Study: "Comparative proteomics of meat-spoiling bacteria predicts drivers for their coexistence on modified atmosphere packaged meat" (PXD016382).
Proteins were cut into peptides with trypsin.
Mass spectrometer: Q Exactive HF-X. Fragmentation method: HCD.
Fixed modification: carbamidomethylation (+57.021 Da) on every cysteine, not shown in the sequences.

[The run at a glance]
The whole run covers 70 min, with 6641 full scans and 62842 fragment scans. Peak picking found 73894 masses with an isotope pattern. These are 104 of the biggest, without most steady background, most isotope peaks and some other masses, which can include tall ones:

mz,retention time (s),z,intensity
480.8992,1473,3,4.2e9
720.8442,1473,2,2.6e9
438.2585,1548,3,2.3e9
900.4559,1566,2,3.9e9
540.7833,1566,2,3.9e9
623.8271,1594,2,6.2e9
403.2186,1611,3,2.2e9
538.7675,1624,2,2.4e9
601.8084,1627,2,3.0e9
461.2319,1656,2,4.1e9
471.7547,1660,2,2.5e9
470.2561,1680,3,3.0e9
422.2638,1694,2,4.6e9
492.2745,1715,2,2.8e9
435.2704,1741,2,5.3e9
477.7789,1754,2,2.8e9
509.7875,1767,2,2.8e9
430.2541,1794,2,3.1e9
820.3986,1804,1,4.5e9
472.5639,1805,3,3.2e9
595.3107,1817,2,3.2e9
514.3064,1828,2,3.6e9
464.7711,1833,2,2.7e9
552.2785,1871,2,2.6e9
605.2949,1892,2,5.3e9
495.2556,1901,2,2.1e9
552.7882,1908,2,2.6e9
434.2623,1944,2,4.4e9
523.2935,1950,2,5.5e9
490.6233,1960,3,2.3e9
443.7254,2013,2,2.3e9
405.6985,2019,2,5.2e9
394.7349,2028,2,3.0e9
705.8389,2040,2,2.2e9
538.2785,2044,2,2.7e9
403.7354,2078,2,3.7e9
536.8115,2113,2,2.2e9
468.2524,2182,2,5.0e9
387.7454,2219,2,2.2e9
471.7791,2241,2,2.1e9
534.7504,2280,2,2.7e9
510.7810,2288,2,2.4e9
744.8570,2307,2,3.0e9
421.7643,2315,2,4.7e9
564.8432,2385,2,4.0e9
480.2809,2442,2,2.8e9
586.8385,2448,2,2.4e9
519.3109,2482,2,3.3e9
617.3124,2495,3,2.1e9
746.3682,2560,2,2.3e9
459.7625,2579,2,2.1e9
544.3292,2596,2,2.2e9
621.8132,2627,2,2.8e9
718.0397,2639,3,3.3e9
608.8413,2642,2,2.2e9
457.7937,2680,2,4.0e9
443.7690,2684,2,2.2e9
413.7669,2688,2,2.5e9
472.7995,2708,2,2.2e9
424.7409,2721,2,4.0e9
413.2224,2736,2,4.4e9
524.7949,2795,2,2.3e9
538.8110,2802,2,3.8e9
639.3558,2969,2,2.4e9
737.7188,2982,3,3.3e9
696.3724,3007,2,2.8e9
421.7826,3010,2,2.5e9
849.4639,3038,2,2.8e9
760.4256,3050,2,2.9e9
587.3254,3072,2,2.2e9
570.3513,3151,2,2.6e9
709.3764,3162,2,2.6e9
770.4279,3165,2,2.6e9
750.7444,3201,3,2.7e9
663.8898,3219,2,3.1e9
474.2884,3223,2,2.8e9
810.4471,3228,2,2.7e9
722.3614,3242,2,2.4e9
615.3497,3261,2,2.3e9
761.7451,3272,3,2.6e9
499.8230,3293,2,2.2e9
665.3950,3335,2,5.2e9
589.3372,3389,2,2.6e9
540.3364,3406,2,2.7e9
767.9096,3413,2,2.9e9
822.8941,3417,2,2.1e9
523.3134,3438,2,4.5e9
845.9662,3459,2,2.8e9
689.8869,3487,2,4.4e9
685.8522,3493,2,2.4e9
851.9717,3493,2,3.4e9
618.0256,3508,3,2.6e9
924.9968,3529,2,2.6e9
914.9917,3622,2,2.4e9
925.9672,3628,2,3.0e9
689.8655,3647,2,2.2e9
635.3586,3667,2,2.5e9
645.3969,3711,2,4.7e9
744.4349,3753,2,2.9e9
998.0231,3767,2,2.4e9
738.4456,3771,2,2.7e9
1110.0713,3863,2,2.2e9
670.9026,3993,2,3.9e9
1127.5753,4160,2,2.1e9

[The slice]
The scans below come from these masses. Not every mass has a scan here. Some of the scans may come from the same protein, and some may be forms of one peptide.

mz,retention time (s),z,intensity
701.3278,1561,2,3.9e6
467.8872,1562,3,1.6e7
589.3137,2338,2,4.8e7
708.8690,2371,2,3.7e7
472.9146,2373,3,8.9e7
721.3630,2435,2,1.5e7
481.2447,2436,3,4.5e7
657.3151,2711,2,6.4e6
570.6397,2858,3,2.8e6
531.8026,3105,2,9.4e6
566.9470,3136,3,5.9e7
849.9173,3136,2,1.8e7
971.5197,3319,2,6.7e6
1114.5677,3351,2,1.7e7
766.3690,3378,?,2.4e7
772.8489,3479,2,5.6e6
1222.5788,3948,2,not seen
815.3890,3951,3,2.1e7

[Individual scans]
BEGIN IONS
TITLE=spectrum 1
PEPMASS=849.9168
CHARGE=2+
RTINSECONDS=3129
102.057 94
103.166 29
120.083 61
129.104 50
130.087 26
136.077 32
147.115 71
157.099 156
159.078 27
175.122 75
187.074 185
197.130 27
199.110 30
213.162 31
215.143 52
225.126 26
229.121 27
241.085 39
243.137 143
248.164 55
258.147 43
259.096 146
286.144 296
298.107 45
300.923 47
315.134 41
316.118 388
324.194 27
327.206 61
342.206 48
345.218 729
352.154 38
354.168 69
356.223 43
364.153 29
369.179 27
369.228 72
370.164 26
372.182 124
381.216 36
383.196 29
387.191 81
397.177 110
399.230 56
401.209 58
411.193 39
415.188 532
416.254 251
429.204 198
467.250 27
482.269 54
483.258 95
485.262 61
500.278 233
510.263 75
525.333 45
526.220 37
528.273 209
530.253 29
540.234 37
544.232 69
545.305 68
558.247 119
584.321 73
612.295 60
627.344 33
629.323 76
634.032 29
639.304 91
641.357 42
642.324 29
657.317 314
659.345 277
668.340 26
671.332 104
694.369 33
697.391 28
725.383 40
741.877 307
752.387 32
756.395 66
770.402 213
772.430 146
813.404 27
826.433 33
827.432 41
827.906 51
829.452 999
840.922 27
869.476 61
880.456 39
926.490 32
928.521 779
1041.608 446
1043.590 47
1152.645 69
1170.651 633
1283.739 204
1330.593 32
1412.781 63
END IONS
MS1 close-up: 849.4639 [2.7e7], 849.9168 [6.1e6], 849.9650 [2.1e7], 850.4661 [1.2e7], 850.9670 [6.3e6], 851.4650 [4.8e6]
Possible sequences:
1. TDFFQYWGERPPR (confidence 0.90)
Protein: Class I SAM-dependent RNA methyltransferase (RAK27_17705, A0AAW9JYW0)
Assigned peaks: 102.057 is imm. E, 120.083 is imm. F, 136.077 is imm. Y, 175.122 is y1, 364.153 is b3, 369.228 is y3, 525.333 is y4, 659.345 is y10-H2O^2, 668.340 is y10^2, 694.369 is y6-NH3, 741.877 is y11^2, 840.922 is parent-H2O^2, 880.456 is y7-NH3, 1330.593 is b10
Likely interfering peptide: VGEEIEIVGINEAPTK/2 at m/z 849.46, with 147.115 is y1, 157.099 is b2, 248.164 is y2, 286.144 is b3, 345.218 is y3, 415.188 is b4, 416.254 is y4, 528.273 is b5, 657.317 is b6, 770.402 is b7, 772.430 is y7, 829.452 is y8, 869.476 is b8, 926.490 is b9, 928.521 is y9, 1041.608 is y10, 1170.651 is y11, 1283.739 is y12, 1412.781 is y13

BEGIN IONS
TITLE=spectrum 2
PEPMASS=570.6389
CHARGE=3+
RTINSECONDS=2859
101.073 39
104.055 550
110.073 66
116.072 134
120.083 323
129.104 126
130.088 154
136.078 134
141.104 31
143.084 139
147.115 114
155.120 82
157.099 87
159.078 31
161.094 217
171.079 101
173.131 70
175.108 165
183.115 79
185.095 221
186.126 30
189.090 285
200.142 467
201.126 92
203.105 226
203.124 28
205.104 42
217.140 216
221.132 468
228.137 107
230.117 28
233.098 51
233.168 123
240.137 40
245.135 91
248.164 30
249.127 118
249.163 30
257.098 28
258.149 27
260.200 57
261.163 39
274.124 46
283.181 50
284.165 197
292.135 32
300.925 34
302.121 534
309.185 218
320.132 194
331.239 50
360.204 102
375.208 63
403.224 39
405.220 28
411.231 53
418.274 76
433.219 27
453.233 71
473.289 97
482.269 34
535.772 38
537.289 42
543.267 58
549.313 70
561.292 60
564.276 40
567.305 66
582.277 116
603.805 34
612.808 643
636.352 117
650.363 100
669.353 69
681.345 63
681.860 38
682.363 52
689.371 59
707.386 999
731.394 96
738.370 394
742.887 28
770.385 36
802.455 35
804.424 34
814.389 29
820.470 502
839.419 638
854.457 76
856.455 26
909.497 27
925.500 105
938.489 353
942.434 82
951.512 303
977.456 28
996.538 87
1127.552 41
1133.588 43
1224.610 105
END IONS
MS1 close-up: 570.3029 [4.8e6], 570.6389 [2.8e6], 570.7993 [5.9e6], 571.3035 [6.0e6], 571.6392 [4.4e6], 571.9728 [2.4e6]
Possible sequences:
1. TFVTQHAAFAYLANR (confidence 0.99)
Protein: Metal ABC transporter substrate-binding protein (RAK27_03915, A0AAW9JWB4)
Assigned peaks: 101.073 is imm. Q, 110.073 is imm. H, 120.083 is imm. F, 136.078 is imm. Y, 221.132 is a2, 249.127 is b2, 360.204 is y3, 473.289 is y4, 567.305 is y10^2, 636.352 is y5, 681.860 is y12^2, 682.363 is y12^2 M+1, 707.386 is y6, 731.394 is y13^2, 839.419 is b8-NH3, 854.457 is y7, 925.500 is y8, 996.538 is y9, 1133.588 is y10

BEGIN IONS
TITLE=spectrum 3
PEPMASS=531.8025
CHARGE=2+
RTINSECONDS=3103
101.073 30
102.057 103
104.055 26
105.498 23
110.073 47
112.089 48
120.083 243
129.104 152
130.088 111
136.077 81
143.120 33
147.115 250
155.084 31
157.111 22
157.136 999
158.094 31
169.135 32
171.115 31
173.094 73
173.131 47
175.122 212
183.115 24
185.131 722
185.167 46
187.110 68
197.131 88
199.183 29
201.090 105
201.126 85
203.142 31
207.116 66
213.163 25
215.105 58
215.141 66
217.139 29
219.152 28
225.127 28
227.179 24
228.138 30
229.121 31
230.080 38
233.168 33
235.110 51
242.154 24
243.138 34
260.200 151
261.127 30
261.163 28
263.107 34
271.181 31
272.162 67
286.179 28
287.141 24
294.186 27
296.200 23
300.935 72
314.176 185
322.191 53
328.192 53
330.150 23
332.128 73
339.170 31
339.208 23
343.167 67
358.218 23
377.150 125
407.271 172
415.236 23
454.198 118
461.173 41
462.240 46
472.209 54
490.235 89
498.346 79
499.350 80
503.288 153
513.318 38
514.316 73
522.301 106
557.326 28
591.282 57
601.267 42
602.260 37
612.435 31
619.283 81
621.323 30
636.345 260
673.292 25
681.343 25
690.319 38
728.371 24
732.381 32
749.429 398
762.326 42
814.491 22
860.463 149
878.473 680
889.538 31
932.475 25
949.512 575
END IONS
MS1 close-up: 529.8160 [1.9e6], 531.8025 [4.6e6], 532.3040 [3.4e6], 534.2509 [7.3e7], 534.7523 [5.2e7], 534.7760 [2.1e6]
Possible sequences:
1. LAELNDFIK (confidence 0.99)
Protein: Metal ABC transporter substrate-binding protein (RAK27_03915, A0AAW9JWB4)
Assigned peaks: 102.057 is imm. E, 120.083 is imm. F, 129.104 is y1-H2O, 130.088 is y1-NH3, 147.115 is y1, 157.136 is a2, 173.094 is internal-AE-CO, 185.131 is b2, 201.090 is internal-AE, 215.141 is internal-EL-CO, 225.127 is internal-EL-H2O, 228.138 is internal-LN, 230.080 is internal-ND, 233.168 is internal-FI-CO, 235.110 is internal-DF-CO, 243.138 is internal-EL, 260.200 is y2, 261.163 is internal-FI, 263.107 is internal-DF, 286.179 is a3, 314.176 is b3, 343.167 is internal-LND, 377.150 is internal-NDF, 407.271 is y3, 472.209 is internal-ELND, 490.235 is internal-LNDF, 522.301 is y4, 636.345 is y5, 749.429 is y6, 860.463 is y7-H2O, 878.473 is y7, 949.512 is y8

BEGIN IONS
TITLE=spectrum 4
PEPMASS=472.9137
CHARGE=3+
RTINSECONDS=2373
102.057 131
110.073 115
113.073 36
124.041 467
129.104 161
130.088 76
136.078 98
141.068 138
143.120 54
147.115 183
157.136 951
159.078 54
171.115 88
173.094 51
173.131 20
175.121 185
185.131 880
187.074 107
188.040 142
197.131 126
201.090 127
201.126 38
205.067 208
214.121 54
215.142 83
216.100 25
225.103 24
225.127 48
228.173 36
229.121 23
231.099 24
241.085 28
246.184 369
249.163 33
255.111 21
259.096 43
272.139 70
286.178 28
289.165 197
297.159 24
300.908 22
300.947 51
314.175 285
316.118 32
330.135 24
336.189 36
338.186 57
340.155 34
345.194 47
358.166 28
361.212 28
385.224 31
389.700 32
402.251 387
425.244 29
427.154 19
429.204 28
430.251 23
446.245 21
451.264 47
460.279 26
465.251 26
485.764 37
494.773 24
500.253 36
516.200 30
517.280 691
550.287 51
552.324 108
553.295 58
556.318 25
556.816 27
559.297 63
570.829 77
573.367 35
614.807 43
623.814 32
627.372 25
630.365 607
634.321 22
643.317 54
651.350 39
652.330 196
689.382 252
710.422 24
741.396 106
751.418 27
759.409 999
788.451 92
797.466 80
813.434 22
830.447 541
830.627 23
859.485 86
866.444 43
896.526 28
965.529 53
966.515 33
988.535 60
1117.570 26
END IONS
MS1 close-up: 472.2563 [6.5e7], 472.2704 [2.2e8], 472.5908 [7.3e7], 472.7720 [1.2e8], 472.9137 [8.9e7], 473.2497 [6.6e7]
Possible sequences:
1. LGEEEAVHTLYR (confidence 0.99)
Protein: Class I SAM-dependent RNA methyltransferase (RAK27_17705, A0AAW9JYW0)
Assigned peaks: 102.057 is imm. E, 110.073 is imm. H, 136.078 is imm. Y, 143.120 is a2, 171.115 is b2, 175.121 is y1, 336.189 is y5-H2O^2, 338.186 is y2, 345.194 is y5^2, 429.204 is b4, 430.251 is y7^2, 485.764 is y8-H2O^2, 494.773 is y8^2, 550.287 is y9-H2O^2, 552.324 is y4, 559.297 is y9^2, 614.807 is y10-H2O^2, 623.814 is y10^2, 643.317 is y11-H2O^2, 652.330 is y11^2, 689.382 is y5, 788.451 is y6, 859.485 is y7, 988.535 is y8, 1117.570 is y9
Likely interfering peptide: LAEIDINR/2 at m/z 472.27, with 185.131 is b2, 289.165 is y2, 314.175 is b3, 402.251 is y3, 517.280 is y4, 630.365 is y5, 759.409 is y6, 830.447 is y7

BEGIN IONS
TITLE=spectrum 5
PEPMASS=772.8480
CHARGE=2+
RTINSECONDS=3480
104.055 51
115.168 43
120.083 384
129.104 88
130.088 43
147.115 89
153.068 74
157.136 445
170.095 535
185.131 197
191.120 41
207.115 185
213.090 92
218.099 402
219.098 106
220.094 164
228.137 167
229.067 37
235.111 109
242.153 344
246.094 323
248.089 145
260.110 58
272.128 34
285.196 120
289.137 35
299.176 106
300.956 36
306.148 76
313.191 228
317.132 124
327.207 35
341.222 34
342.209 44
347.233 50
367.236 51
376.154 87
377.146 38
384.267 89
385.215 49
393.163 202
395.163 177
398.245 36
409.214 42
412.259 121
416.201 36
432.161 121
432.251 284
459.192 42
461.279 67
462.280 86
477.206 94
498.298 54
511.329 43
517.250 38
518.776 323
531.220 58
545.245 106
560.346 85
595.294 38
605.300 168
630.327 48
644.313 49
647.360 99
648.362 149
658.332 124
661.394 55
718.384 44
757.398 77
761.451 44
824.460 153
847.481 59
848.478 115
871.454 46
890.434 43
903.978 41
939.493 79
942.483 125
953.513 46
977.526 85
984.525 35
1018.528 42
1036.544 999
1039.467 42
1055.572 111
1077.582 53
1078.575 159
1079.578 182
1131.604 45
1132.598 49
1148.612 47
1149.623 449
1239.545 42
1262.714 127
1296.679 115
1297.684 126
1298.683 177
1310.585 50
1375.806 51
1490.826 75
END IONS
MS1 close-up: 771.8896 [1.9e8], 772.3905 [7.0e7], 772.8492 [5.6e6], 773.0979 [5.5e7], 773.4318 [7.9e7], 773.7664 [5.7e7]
Possible sequences:
1. SFAAEEWEWFDK (confidence 0.90)
Protein: Class I SAM-dependent RNA methyltransferase (RAK27_17705, A0AAW9JYW0)
Assigned peaks: 120.083 is imm. F, 129.104 is y1-H2O, 130.088 is y1-NH3, 147.115 is y1, 207.115 is a2, 235.111 is b2, 306.148 is b3, 409.214 is y3, 595.294 is y4, 1039.467 is y7, 1239.545 is y9, 1310.585 is y10
Likely interfering peptide: ALGAVVCGVDLIIPDYTKPSTK/3 at m/z 773.10, with 185.131 is b2, 242.153 is b3, 313.191 is b4, 412.259 is b5, 432.251 is y4, 511.329 is b6, 560.346 is y5, 661.394 is y6, 824.460 is y7, 939.493 is y8, 942.483 is b10, 1036.544 is y9, 1055.572 is b11, 1149.623 is y10, 1262.714 is y11, 1375.806 is y12, 1490.826 is y13

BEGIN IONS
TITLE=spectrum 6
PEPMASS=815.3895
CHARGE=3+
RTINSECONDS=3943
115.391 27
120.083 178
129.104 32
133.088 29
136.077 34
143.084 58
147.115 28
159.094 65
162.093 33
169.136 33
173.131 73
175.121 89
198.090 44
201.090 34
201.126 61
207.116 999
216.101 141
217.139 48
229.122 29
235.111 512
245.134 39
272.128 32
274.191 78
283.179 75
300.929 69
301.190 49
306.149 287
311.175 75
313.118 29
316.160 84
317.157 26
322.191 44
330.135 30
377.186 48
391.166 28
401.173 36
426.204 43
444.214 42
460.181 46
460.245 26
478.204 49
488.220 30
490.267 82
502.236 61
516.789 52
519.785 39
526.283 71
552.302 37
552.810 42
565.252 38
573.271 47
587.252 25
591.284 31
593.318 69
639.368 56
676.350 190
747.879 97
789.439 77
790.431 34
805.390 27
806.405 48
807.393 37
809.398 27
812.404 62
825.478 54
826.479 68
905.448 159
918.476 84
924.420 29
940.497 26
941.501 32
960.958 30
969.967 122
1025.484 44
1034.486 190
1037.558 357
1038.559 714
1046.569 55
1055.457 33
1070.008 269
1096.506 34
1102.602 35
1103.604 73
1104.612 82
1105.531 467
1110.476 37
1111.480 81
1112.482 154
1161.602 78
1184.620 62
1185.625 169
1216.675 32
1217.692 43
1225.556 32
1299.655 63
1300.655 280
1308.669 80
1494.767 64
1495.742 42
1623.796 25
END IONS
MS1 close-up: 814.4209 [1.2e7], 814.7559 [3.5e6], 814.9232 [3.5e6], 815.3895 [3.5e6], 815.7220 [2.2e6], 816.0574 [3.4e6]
Compared with scan 5, this peptide measures about 899.47 Da heavier. The peaks in common include scan 5's b2 and b3. Moved by the same mass: scan 5's y1 to 1046.569 (y8 here), y3 to 1308.669 (y10 here), y4 to 1494.767 (y11 here).
Possible sequences:
1. SFAAEEWEWFDKEIWSEVR (confidence 0.99)
Protein: Class I SAM-dependent RNA methyltransferase (RAK27_17705, A0AAW9JYW0)
Assigned peaks: 120.083 is imm. F, 143.084 is internal-AA, 159.094 is imm. W, 175.121 is y1, 201.090 is internal-AE, 201.126 is internal-EV-CO, 207.116 is a2, 229.122 is internal-EV, 235.111 is b2, 272.128 is internal-AAE, 274.191 is y2, 306.149 is b3, 330.135 is internal-AEE, 377.186 is b4, 401.173 is internal-AAEE, 488.220 is b5-H2O, 490.267 is y4, 502.236 is internal-WSEV, 676.350 is y5, 747.879 is y11^2, 789.439 is y6, 812.404 is y12^2, 905.448 is y13^2, 918.476 is y7, 960.958 is y14-H2O^2, 969.967 is y14^2, 1025.484 is y15-H2O^2, 1034.486 is y15^2, 1046.569 is y8, 1070.008 is y16^2, 1096.506 is y17-H2O^2, 1105.531 is y17^2, 1161.602 is y9, 1308.669 is y10, 1494.767 is y11, 1623.796 is y12
Likely interfering peptide: GASIDFPDSVIGFFR/2 at m/z 814.42, with 216.101 is b3, 322.191 is y2, 444.214 is b5, 526.283 is y4, 591.284 is b6, 639.368 is y5, 825.478 is y7, 940.497 is y8, 1037.558 is y9, 1184.620 is y10, 1299.655 is y11

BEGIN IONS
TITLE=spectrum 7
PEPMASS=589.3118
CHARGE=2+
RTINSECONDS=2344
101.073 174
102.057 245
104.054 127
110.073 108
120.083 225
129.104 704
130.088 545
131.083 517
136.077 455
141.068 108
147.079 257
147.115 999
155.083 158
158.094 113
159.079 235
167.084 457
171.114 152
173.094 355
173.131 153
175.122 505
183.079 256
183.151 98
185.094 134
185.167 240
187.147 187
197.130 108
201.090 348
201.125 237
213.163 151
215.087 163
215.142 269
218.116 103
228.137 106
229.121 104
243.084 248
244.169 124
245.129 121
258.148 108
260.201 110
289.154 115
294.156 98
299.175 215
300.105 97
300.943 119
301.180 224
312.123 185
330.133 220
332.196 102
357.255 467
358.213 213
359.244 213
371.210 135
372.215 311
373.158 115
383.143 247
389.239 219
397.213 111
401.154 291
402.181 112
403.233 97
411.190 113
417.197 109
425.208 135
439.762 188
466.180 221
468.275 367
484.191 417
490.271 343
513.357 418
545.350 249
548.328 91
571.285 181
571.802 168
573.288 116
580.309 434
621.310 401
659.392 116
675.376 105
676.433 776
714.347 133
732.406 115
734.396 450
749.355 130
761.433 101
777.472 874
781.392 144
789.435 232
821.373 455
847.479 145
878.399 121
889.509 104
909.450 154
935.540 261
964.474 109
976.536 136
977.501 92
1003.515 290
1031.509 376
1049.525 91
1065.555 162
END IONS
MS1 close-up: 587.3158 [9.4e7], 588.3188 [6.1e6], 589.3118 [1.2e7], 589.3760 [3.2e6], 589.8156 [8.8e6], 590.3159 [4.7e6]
Possible sequences:
1. (pyro)-QMGTTYRPLK (confidence 0.99)
Protein: Class I SAM-dependent RNA methyltransferase (RAK27_17705, A0AAW9JYW0)
Assigned peaks: 101.073 is imm. Q, 104.054 is imm. M, 129.104 is y1-H2O, 130.088 is y1-NH3, 136.077 is imm. Y, 147.115 is y1, 215.087 is a2, 243.084 is b2, 260.201 is y2, 300.105 is b3, 357.255 is y3, 373.158 is a4, 383.143 is b4-H2O, 389.239 is y6^2, 401.154 is b4, 402.181 is b7-H2O^2, 411.190 is b7^2, 439.762 is y7^2, 468.275 is y8^2, 484.191 is b5-H2O, 513.357 is y4, 580.309 is parent-H2O^2, 659.392 is y5-NH3, 777.472 is y6, 821.373 is b7, 935.540 is y8, 1003.515 is a9, 1031.509 is b9

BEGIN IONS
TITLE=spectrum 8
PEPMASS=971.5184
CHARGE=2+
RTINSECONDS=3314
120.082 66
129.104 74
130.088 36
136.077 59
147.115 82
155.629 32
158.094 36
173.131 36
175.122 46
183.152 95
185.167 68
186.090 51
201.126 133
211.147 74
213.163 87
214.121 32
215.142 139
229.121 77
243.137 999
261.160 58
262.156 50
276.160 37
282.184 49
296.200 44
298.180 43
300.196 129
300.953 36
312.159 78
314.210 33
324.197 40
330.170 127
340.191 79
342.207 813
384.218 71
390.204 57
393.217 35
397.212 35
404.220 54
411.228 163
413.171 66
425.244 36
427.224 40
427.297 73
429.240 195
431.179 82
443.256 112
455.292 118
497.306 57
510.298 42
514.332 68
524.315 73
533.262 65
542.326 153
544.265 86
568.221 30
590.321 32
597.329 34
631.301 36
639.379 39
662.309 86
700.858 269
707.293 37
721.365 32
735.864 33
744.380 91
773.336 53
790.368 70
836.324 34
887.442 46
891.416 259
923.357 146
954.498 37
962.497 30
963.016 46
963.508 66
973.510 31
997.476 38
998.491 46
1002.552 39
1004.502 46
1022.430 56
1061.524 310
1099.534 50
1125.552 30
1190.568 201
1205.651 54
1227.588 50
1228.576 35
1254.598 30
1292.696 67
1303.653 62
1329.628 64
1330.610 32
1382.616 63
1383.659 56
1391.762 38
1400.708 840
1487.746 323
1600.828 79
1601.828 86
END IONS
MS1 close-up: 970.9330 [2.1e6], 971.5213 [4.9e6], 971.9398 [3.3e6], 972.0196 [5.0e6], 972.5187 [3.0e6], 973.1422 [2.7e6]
Possible sequences:
1. LEVLSPIEGITQEEQEK (confidence 0.99)
Protein: Metal ABC transporter substrate-binding protein (RAK27_03915, A0AAW9JWB4)
Assigned peaks: 129.104 is y1-H2O, 130.088 is y1-NH3, 147.115 is y1, 173.131 is internal-LS-CO, 183.152 is internal-PI-CO, 185.167 is internal-VL-CO, 201.126 is internal-LS, 211.147 is internal-PI, 213.163 is internal-VL, 215.142 is a2, 229.121 is internal-EV, 243.137 is b2, 276.160 is y2, 282.184 is internal-VLS-H2O, 298.180 is internal-LSP, 300.196 is internal-VLS, 314.210 is a3, 324.197 is b3-H2O, 340.191 is internal-PIE, 342.207 is b3, 397.212 is internal-PIEG, 404.220 is y3, 427.224 is internal-SPIE, 427.297 is a4, 429.240 is internal-EVLS, 455.292 is b4, 510.298 is internal-PIEGI, 514.332 is a5, 524.315 is b5-H2O, 533.262 is y4, 542.326 is b5, 639.379 is b6, 662.309 is y5, 700.858 is y12^2, 735.864 is y13-NH3^2, 744.380 is y13^2, 773.336 is y6-NH3, 790.368 is y6, 891.416 is y7, 1004.502 is y8, 1061.524 is y9, 1190.568 is y10, 1303.653 is y11, 1391.762 is b13-H2O, 1400.708 is y12, 1487.746 is y13, 1600.828 is y14, 1601.828 is y14 M+1

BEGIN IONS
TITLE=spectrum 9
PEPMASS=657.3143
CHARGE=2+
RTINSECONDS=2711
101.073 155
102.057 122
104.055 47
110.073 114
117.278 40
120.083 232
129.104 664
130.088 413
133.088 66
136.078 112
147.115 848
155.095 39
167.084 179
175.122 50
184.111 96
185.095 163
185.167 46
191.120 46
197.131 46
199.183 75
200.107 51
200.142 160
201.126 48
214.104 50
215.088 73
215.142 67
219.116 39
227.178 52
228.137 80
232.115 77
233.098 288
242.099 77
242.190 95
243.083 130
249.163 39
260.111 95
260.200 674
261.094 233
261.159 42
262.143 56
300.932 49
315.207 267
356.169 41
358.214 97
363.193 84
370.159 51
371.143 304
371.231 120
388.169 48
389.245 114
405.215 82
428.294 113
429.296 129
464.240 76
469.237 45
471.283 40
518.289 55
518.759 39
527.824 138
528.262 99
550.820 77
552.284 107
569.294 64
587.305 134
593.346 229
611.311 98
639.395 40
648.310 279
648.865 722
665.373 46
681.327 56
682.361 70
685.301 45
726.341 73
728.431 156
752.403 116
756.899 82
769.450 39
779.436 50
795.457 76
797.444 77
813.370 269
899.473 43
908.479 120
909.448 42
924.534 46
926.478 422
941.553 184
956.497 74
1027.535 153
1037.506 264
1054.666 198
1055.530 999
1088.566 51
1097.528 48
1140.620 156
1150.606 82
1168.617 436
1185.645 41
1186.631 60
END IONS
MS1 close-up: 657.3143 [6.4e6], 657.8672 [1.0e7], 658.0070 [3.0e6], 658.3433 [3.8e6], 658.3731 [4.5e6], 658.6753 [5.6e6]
Possible sequences:
1. QMQLSDFTTDK (confidence 0.99)
Protein: Class I SAM-dependent RNA methyltransferase (RAK27_17705, A0AAW9JYW0)
Assigned peaks: 101.073 is a1, 104.055 is imm. M, 120.083 is imm. F, 129.104 is y1-H2O, 130.088 is y1-NH3, 147.115 is y1, 232.115 is a2, 242.099 is b2-H2O, 243.083 is b2-NH3, 260.111 is b2, 262.143 is y2, 363.193 is y3, 370.159 is b3-H2O, 371.143 is b3-NH3, 388.169 is b3, 464.240 is y4, 518.759 is y9-H2O^2, 611.311 is y5, 648.310 is parent-H2O^2, 685.301 is b6-H2O, 726.341 is y6, 813.370 is y7, 1037.506 is y9-NH3
Likely interfering peptide: AQKVEGSTGGTGFSLFGSNK/3 at m/z 658.01, with 200.107 is b2, 261.159 is y2, 405.215 is y4, 552.284 is y5, 665.373 is y6, 752.403 is y7, 899.473 is y8, 956.497 is y9

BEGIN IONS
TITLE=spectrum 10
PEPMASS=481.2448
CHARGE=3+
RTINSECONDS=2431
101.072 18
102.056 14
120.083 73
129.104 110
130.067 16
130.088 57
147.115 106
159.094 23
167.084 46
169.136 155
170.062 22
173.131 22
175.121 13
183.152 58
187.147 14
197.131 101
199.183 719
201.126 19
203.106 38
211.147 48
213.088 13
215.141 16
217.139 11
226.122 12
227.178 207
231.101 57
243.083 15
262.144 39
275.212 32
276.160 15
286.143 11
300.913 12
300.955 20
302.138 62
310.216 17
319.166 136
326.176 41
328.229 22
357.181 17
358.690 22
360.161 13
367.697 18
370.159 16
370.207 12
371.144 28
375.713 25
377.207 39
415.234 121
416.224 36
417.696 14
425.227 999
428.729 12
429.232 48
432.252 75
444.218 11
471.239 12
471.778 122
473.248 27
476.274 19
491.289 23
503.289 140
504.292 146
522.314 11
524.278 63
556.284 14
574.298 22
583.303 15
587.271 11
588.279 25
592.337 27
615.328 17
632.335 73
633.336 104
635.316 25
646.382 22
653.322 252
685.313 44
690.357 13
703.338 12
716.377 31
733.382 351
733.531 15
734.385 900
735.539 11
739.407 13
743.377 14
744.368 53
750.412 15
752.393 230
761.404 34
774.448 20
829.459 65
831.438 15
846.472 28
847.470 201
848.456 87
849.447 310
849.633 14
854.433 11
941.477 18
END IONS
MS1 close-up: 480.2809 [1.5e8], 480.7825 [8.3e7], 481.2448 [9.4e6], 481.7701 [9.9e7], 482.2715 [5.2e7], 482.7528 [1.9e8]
Relative to scan 9, this peptide measures about 128.10 Da heavier. Recurring here: that scan's y1. Moved by the same mass: that scan's y3 to 491.289 (y4 here), y4 to 592.337 (y5 here), y5 to 739.407 (y6 here), y6 to 854.433 (y7 here), y7 to 941.477 (y8 here).
Possible sequences:
1. QMQLSDFTTDKK (confidence 0.90)
Protein: Class I SAM-dependent RNA methyltransferase (RAK27_17705, A0AAW9JYW0)
Assigned peaks: 101.072 is a1, 120.083 is imm. F, 129.104 is y1-H2O, 130.088 is y1-NH3, 147.115 is y1, 243.083 is b2-NH3, 275.212 is y2, 370.159 is b3-H2O, 370.207 is y6^2, 371.144 is b3-NH3, 471.239 is y8^2, 491.289 is y4, 583.303 is y10-NH3^2, 592.337 is y5, 685.313 is b6-H2O, 739.407 is y6, 854.433 is y7, 941.477 is y8
Likely interfering peptide: LLTEALGDK/2 at m/z 480.28, with 227.178 is b2, 262.144 is y2, 319.166 is y3, 328.229 is b3, 432.252 is y4, 503.289 is y5, 632.335 is y6, 733.382 is y7, 846.472 is y8

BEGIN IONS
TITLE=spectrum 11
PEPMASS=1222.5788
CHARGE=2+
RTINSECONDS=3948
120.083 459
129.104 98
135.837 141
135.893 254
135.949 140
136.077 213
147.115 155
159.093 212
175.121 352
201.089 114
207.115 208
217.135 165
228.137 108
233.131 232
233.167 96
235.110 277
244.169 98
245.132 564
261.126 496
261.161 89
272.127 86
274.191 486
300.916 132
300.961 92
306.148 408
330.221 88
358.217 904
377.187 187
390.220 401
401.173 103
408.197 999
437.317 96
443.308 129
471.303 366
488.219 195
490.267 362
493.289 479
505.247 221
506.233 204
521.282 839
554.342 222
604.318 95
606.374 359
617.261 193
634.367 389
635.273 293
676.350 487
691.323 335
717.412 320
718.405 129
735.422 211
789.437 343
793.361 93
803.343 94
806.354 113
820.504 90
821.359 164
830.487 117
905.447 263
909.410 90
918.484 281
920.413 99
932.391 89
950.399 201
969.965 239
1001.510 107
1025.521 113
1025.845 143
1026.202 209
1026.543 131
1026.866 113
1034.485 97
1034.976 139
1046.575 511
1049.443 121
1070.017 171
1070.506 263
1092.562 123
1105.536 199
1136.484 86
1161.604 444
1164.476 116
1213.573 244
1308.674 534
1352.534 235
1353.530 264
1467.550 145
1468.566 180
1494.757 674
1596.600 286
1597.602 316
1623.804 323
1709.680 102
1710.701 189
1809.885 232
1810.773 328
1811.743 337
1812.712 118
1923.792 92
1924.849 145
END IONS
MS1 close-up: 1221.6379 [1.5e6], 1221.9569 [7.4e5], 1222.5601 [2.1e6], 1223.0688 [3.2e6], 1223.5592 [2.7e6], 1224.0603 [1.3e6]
Same neutral mass as scan 6, in a different charge state and at about the same time. Shared peaks include that scan's y10, y11, y12, y13^2, y14^2, y15^2, y16^2 and y17^2.
Possible sequences:
1. SFAAEEWEWFDKEIWSEVR (confidence 0.99)
Protein: Class I SAM-dependent RNA methyltransferase (RAK27_17705, A0AAW9JYW0)
Assigned peaks: 120.083 is imm. F, 159.093 is imm. W, 175.121 is y1, 207.115 is a2, 235.110 is b2, 272.127 is internal-AAE, 274.191 is y2, 306.148 is b3, 377.187 is b4, 401.173 is internal-AAEE, 488.219 is b5-H2O, 490.267 is y4, 506.233 is b5, 617.261 is b6-H2O, 635.273 is b6, 676.350 is y5, 789.437 is y6, 793.361 is a7, 803.343 is b7-H2O, 821.359 is b7, 905.447 is y13^2, 918.484 is y7, 932.391 is b8-H2O, 950.399 is b8, 969.965 is y14^2, 1034.485 is y15^2, 1046.575 is y8, 1070.017 is y16^2, 1105.536 is y17^2, 1136.484 is b9, 1161.604 is y9, 1213.573 is parent-H2O^2, 1308.674 is y10, 1494.757 is y11, 1623.804 is y12, 1809.885 is y13
Likely interfering peptide: YPFIITIEDGMDENDWDGWK/2 at m/z 1222.56, with 147.115 is y1, 261.126 is b2, 390.220 is y3, 408.197 is b3, 505.247 is y4, 521.282 is b4, 634.367 is b5, 735.422 is b6, 806.354 is y6, 1049.443 is y8, 1164.476 is y9, 1352.534 is y11, 1596.600 is y13

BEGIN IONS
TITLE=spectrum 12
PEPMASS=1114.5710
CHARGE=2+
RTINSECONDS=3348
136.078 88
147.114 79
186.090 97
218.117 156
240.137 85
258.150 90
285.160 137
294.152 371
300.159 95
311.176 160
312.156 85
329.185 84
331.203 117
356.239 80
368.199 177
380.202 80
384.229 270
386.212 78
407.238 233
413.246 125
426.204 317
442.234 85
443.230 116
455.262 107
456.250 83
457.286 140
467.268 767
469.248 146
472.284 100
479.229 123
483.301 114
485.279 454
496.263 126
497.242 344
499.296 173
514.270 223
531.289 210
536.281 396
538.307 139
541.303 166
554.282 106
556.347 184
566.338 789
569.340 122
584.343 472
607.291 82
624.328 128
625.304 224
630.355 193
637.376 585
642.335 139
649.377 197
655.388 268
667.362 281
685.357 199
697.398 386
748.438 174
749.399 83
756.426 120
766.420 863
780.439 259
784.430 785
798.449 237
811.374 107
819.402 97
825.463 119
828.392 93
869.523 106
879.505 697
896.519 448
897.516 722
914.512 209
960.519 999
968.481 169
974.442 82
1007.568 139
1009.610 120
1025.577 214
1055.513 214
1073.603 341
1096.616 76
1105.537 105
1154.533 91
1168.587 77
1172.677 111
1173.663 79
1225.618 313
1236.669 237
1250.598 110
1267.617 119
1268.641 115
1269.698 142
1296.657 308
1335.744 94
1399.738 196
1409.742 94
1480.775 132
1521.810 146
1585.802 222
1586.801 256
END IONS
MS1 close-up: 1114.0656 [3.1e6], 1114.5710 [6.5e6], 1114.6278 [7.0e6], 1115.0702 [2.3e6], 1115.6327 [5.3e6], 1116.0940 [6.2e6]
Possible sequences:
1. VGTANAQGEYYLPDVIEIM(ox)K at M+1 (confidence 0.90)
Protein: Bifunctional protein GlmU (glmU, A0AAW9JRB1)
Assigned peaks: 136.078 is imm. Y, 147.114 is y1, 240.137 is b3-H2O, 258.150 is b3, 294.152 is y2, 311.176 is b4-H2O, 329.185 is b4, 407.238 is y3, 426.204 is b5-NH3, 443.230 is b5, 472.284 is y4-CH4SO, 496.263 is b6-H2O, 497.242 is b6-NH3, 514.270 is b6, 536.281 is y4, 625.304 is b7-NH3, 642.335 is b7, 748.438 is y6, 811.374 is b9-NH3, 828.392 is b9, 896.519 is y8-CH4SO, 897.516 is y8-CH4SO M+1, 960.519 is y8, 974.442 is b10-NH3, 1009.610 is y9-CH4SO, 1055.513 is y19-H2O^2, 1073.603 is y9, 1154.533 is b11, 1172.677 is y10-CH4SO, 1236.669 is y10, 1250.598 is b12-NH3, 1267.617 is b12, 1335.744 is y11-CH4SO, 1399.738 is y11, 1521.810 is y13-CH4SO, 1585.802 is y13, 1586.801 is y13 M+1

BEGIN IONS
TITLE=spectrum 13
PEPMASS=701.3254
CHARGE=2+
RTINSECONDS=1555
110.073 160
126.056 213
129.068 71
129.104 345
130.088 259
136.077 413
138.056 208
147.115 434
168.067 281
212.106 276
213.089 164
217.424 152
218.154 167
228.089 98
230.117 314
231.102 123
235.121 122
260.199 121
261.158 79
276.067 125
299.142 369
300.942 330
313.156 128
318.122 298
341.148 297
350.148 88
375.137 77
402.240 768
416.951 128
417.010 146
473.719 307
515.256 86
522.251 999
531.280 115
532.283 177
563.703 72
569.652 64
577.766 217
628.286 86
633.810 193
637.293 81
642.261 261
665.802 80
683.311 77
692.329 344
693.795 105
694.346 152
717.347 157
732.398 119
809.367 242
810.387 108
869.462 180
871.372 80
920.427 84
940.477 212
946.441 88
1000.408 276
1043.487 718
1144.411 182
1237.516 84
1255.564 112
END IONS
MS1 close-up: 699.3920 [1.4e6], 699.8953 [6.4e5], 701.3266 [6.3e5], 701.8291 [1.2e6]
Possible sequences:
1. AGTEPHDYEPSAK (confidence 0.99)
Protein: Metal ABC transporter substrate-binding protein (RAK27_03915, A0AAW9JWB4)
Assigned peaks: 110.073 is imm. H, 129.068 is b2, 129.104 is y1-H2O, 130.088 is y1-NH3, 136.077 is imm. Y, 147.115 is y1, 212.106 is b3-H2O, 213.089 is internal-TE-H2O, 218.154 is y2, 230.117 is b3, 231.102 is internal-TE, 235.121 is internal-PH, 341.148 is b4-H2O, 350.148 is internal-PHD, 402.240 is y4, 473.719 is y8^2, 522.251 is y9^2, 531.280 is y5, 577.766 is y10-H2O^2, 628.286 is y11-H2O^2, 637.293 is y11^2, 642.261 is internal-PHDYE, 665.802 is y12^2, 692.329 is parent-H2O^2, 694.346 is y6, 809.367 is y7, 871.372 is b8, 946.441 is y8, 1000.408 is b9, 1043.487 is y9, 1237.516 is b12-H2O, 1255.564 is y11-H2O

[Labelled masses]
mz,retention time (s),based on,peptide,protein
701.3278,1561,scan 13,AGTEPHDYEPSAK,Metal ABC transporter substrate-binding protein (A0AAW9JWB4)
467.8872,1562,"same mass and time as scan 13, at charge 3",AGTEPHDYEPSAK,Metal ABC transporter substrate-binding protein (A0AAW9JWB4)
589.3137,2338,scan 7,(pyro)-QMGTTYRPLK,Class I SAM-dependent RNA methyltransferase (A0AAW9JYW0)
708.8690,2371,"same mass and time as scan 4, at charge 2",LGEEEAVHTLYR,Class I SAM-dependent RNA methyltransferase (A0AAW9JYW0)
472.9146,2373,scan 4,LGEEEAVHTLYR,Class I SAM-dependent RNA methyltransferase (A0AAW9JYW0)
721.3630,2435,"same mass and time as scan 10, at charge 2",QMQLSDFTTDKK,Class I SAM-dependent RNA methyltransferase (A0AAW9JYW0)
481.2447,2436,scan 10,QMQLSDFTTDKK,Class I SAM-dependent RNA methyltransferase (A0AAW9JYW0)
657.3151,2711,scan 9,QMQLSDFTTDK,Class I SAM-dependent RNA methyltransferase (A0AAW9JYW0)
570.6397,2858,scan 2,TFVTQHAAFAYLANR,Metal ABC transporter substrate-binding protein (A0AAW9JWB4)
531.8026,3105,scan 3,LAELNDFIK,Metal ABC transporter substrate-binding protein (A0AAW9JWB4)
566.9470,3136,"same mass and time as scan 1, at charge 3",TDFFQYWGERPPR,Class I SAM-dependent RNA methyltransferase (A0AAW9JYW0)
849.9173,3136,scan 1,TDFFQYWGERPPR,Class I SAM-dependent RNA methyltransferase (A0AAW9JYW0)
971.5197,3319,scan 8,LEVLSPIEGITQEEQEK,Metal ABC transporter substrate-binding protein (A0AAW9JWB4)
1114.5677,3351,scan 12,VGTANAQGEYYLPDVIEIM(ox)K at M+1,glmU
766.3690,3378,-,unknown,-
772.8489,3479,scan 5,SFAAEEWEWFDK,Class I SAM-dependent RNA methyltransferase (A0AAW9JYW0)
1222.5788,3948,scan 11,SFAAEEWEWFDKEIWSEVR,Class I SAM-dependent RNA methyltransferase (A0AAW9JYW0)
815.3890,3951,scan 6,SFAAEEWEWFDKEIWSEVR,Class I SAM-dependent RNA methyltransferase (A0AAW9JYW0)

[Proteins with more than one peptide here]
- Scans 1, 4, 5, 6, 7, 9, 10 and 11: 7 peptides of Class I SAM-dependent RNA methyltransferase (RAK27_17705, A0AAW9JYW0). These scans cover residues 222-240, 285-296, 310-331 and 365-377 of its 384 residues.
- Scans 2, 3, 8 and 13: 4 peptides of Metal ABC transporter substrate-binding protein (RAK27_03915, A0AAW9JWB4). These scans cover residues 64-76, 204-218, 240-248 and 277-293 of its 313 residues.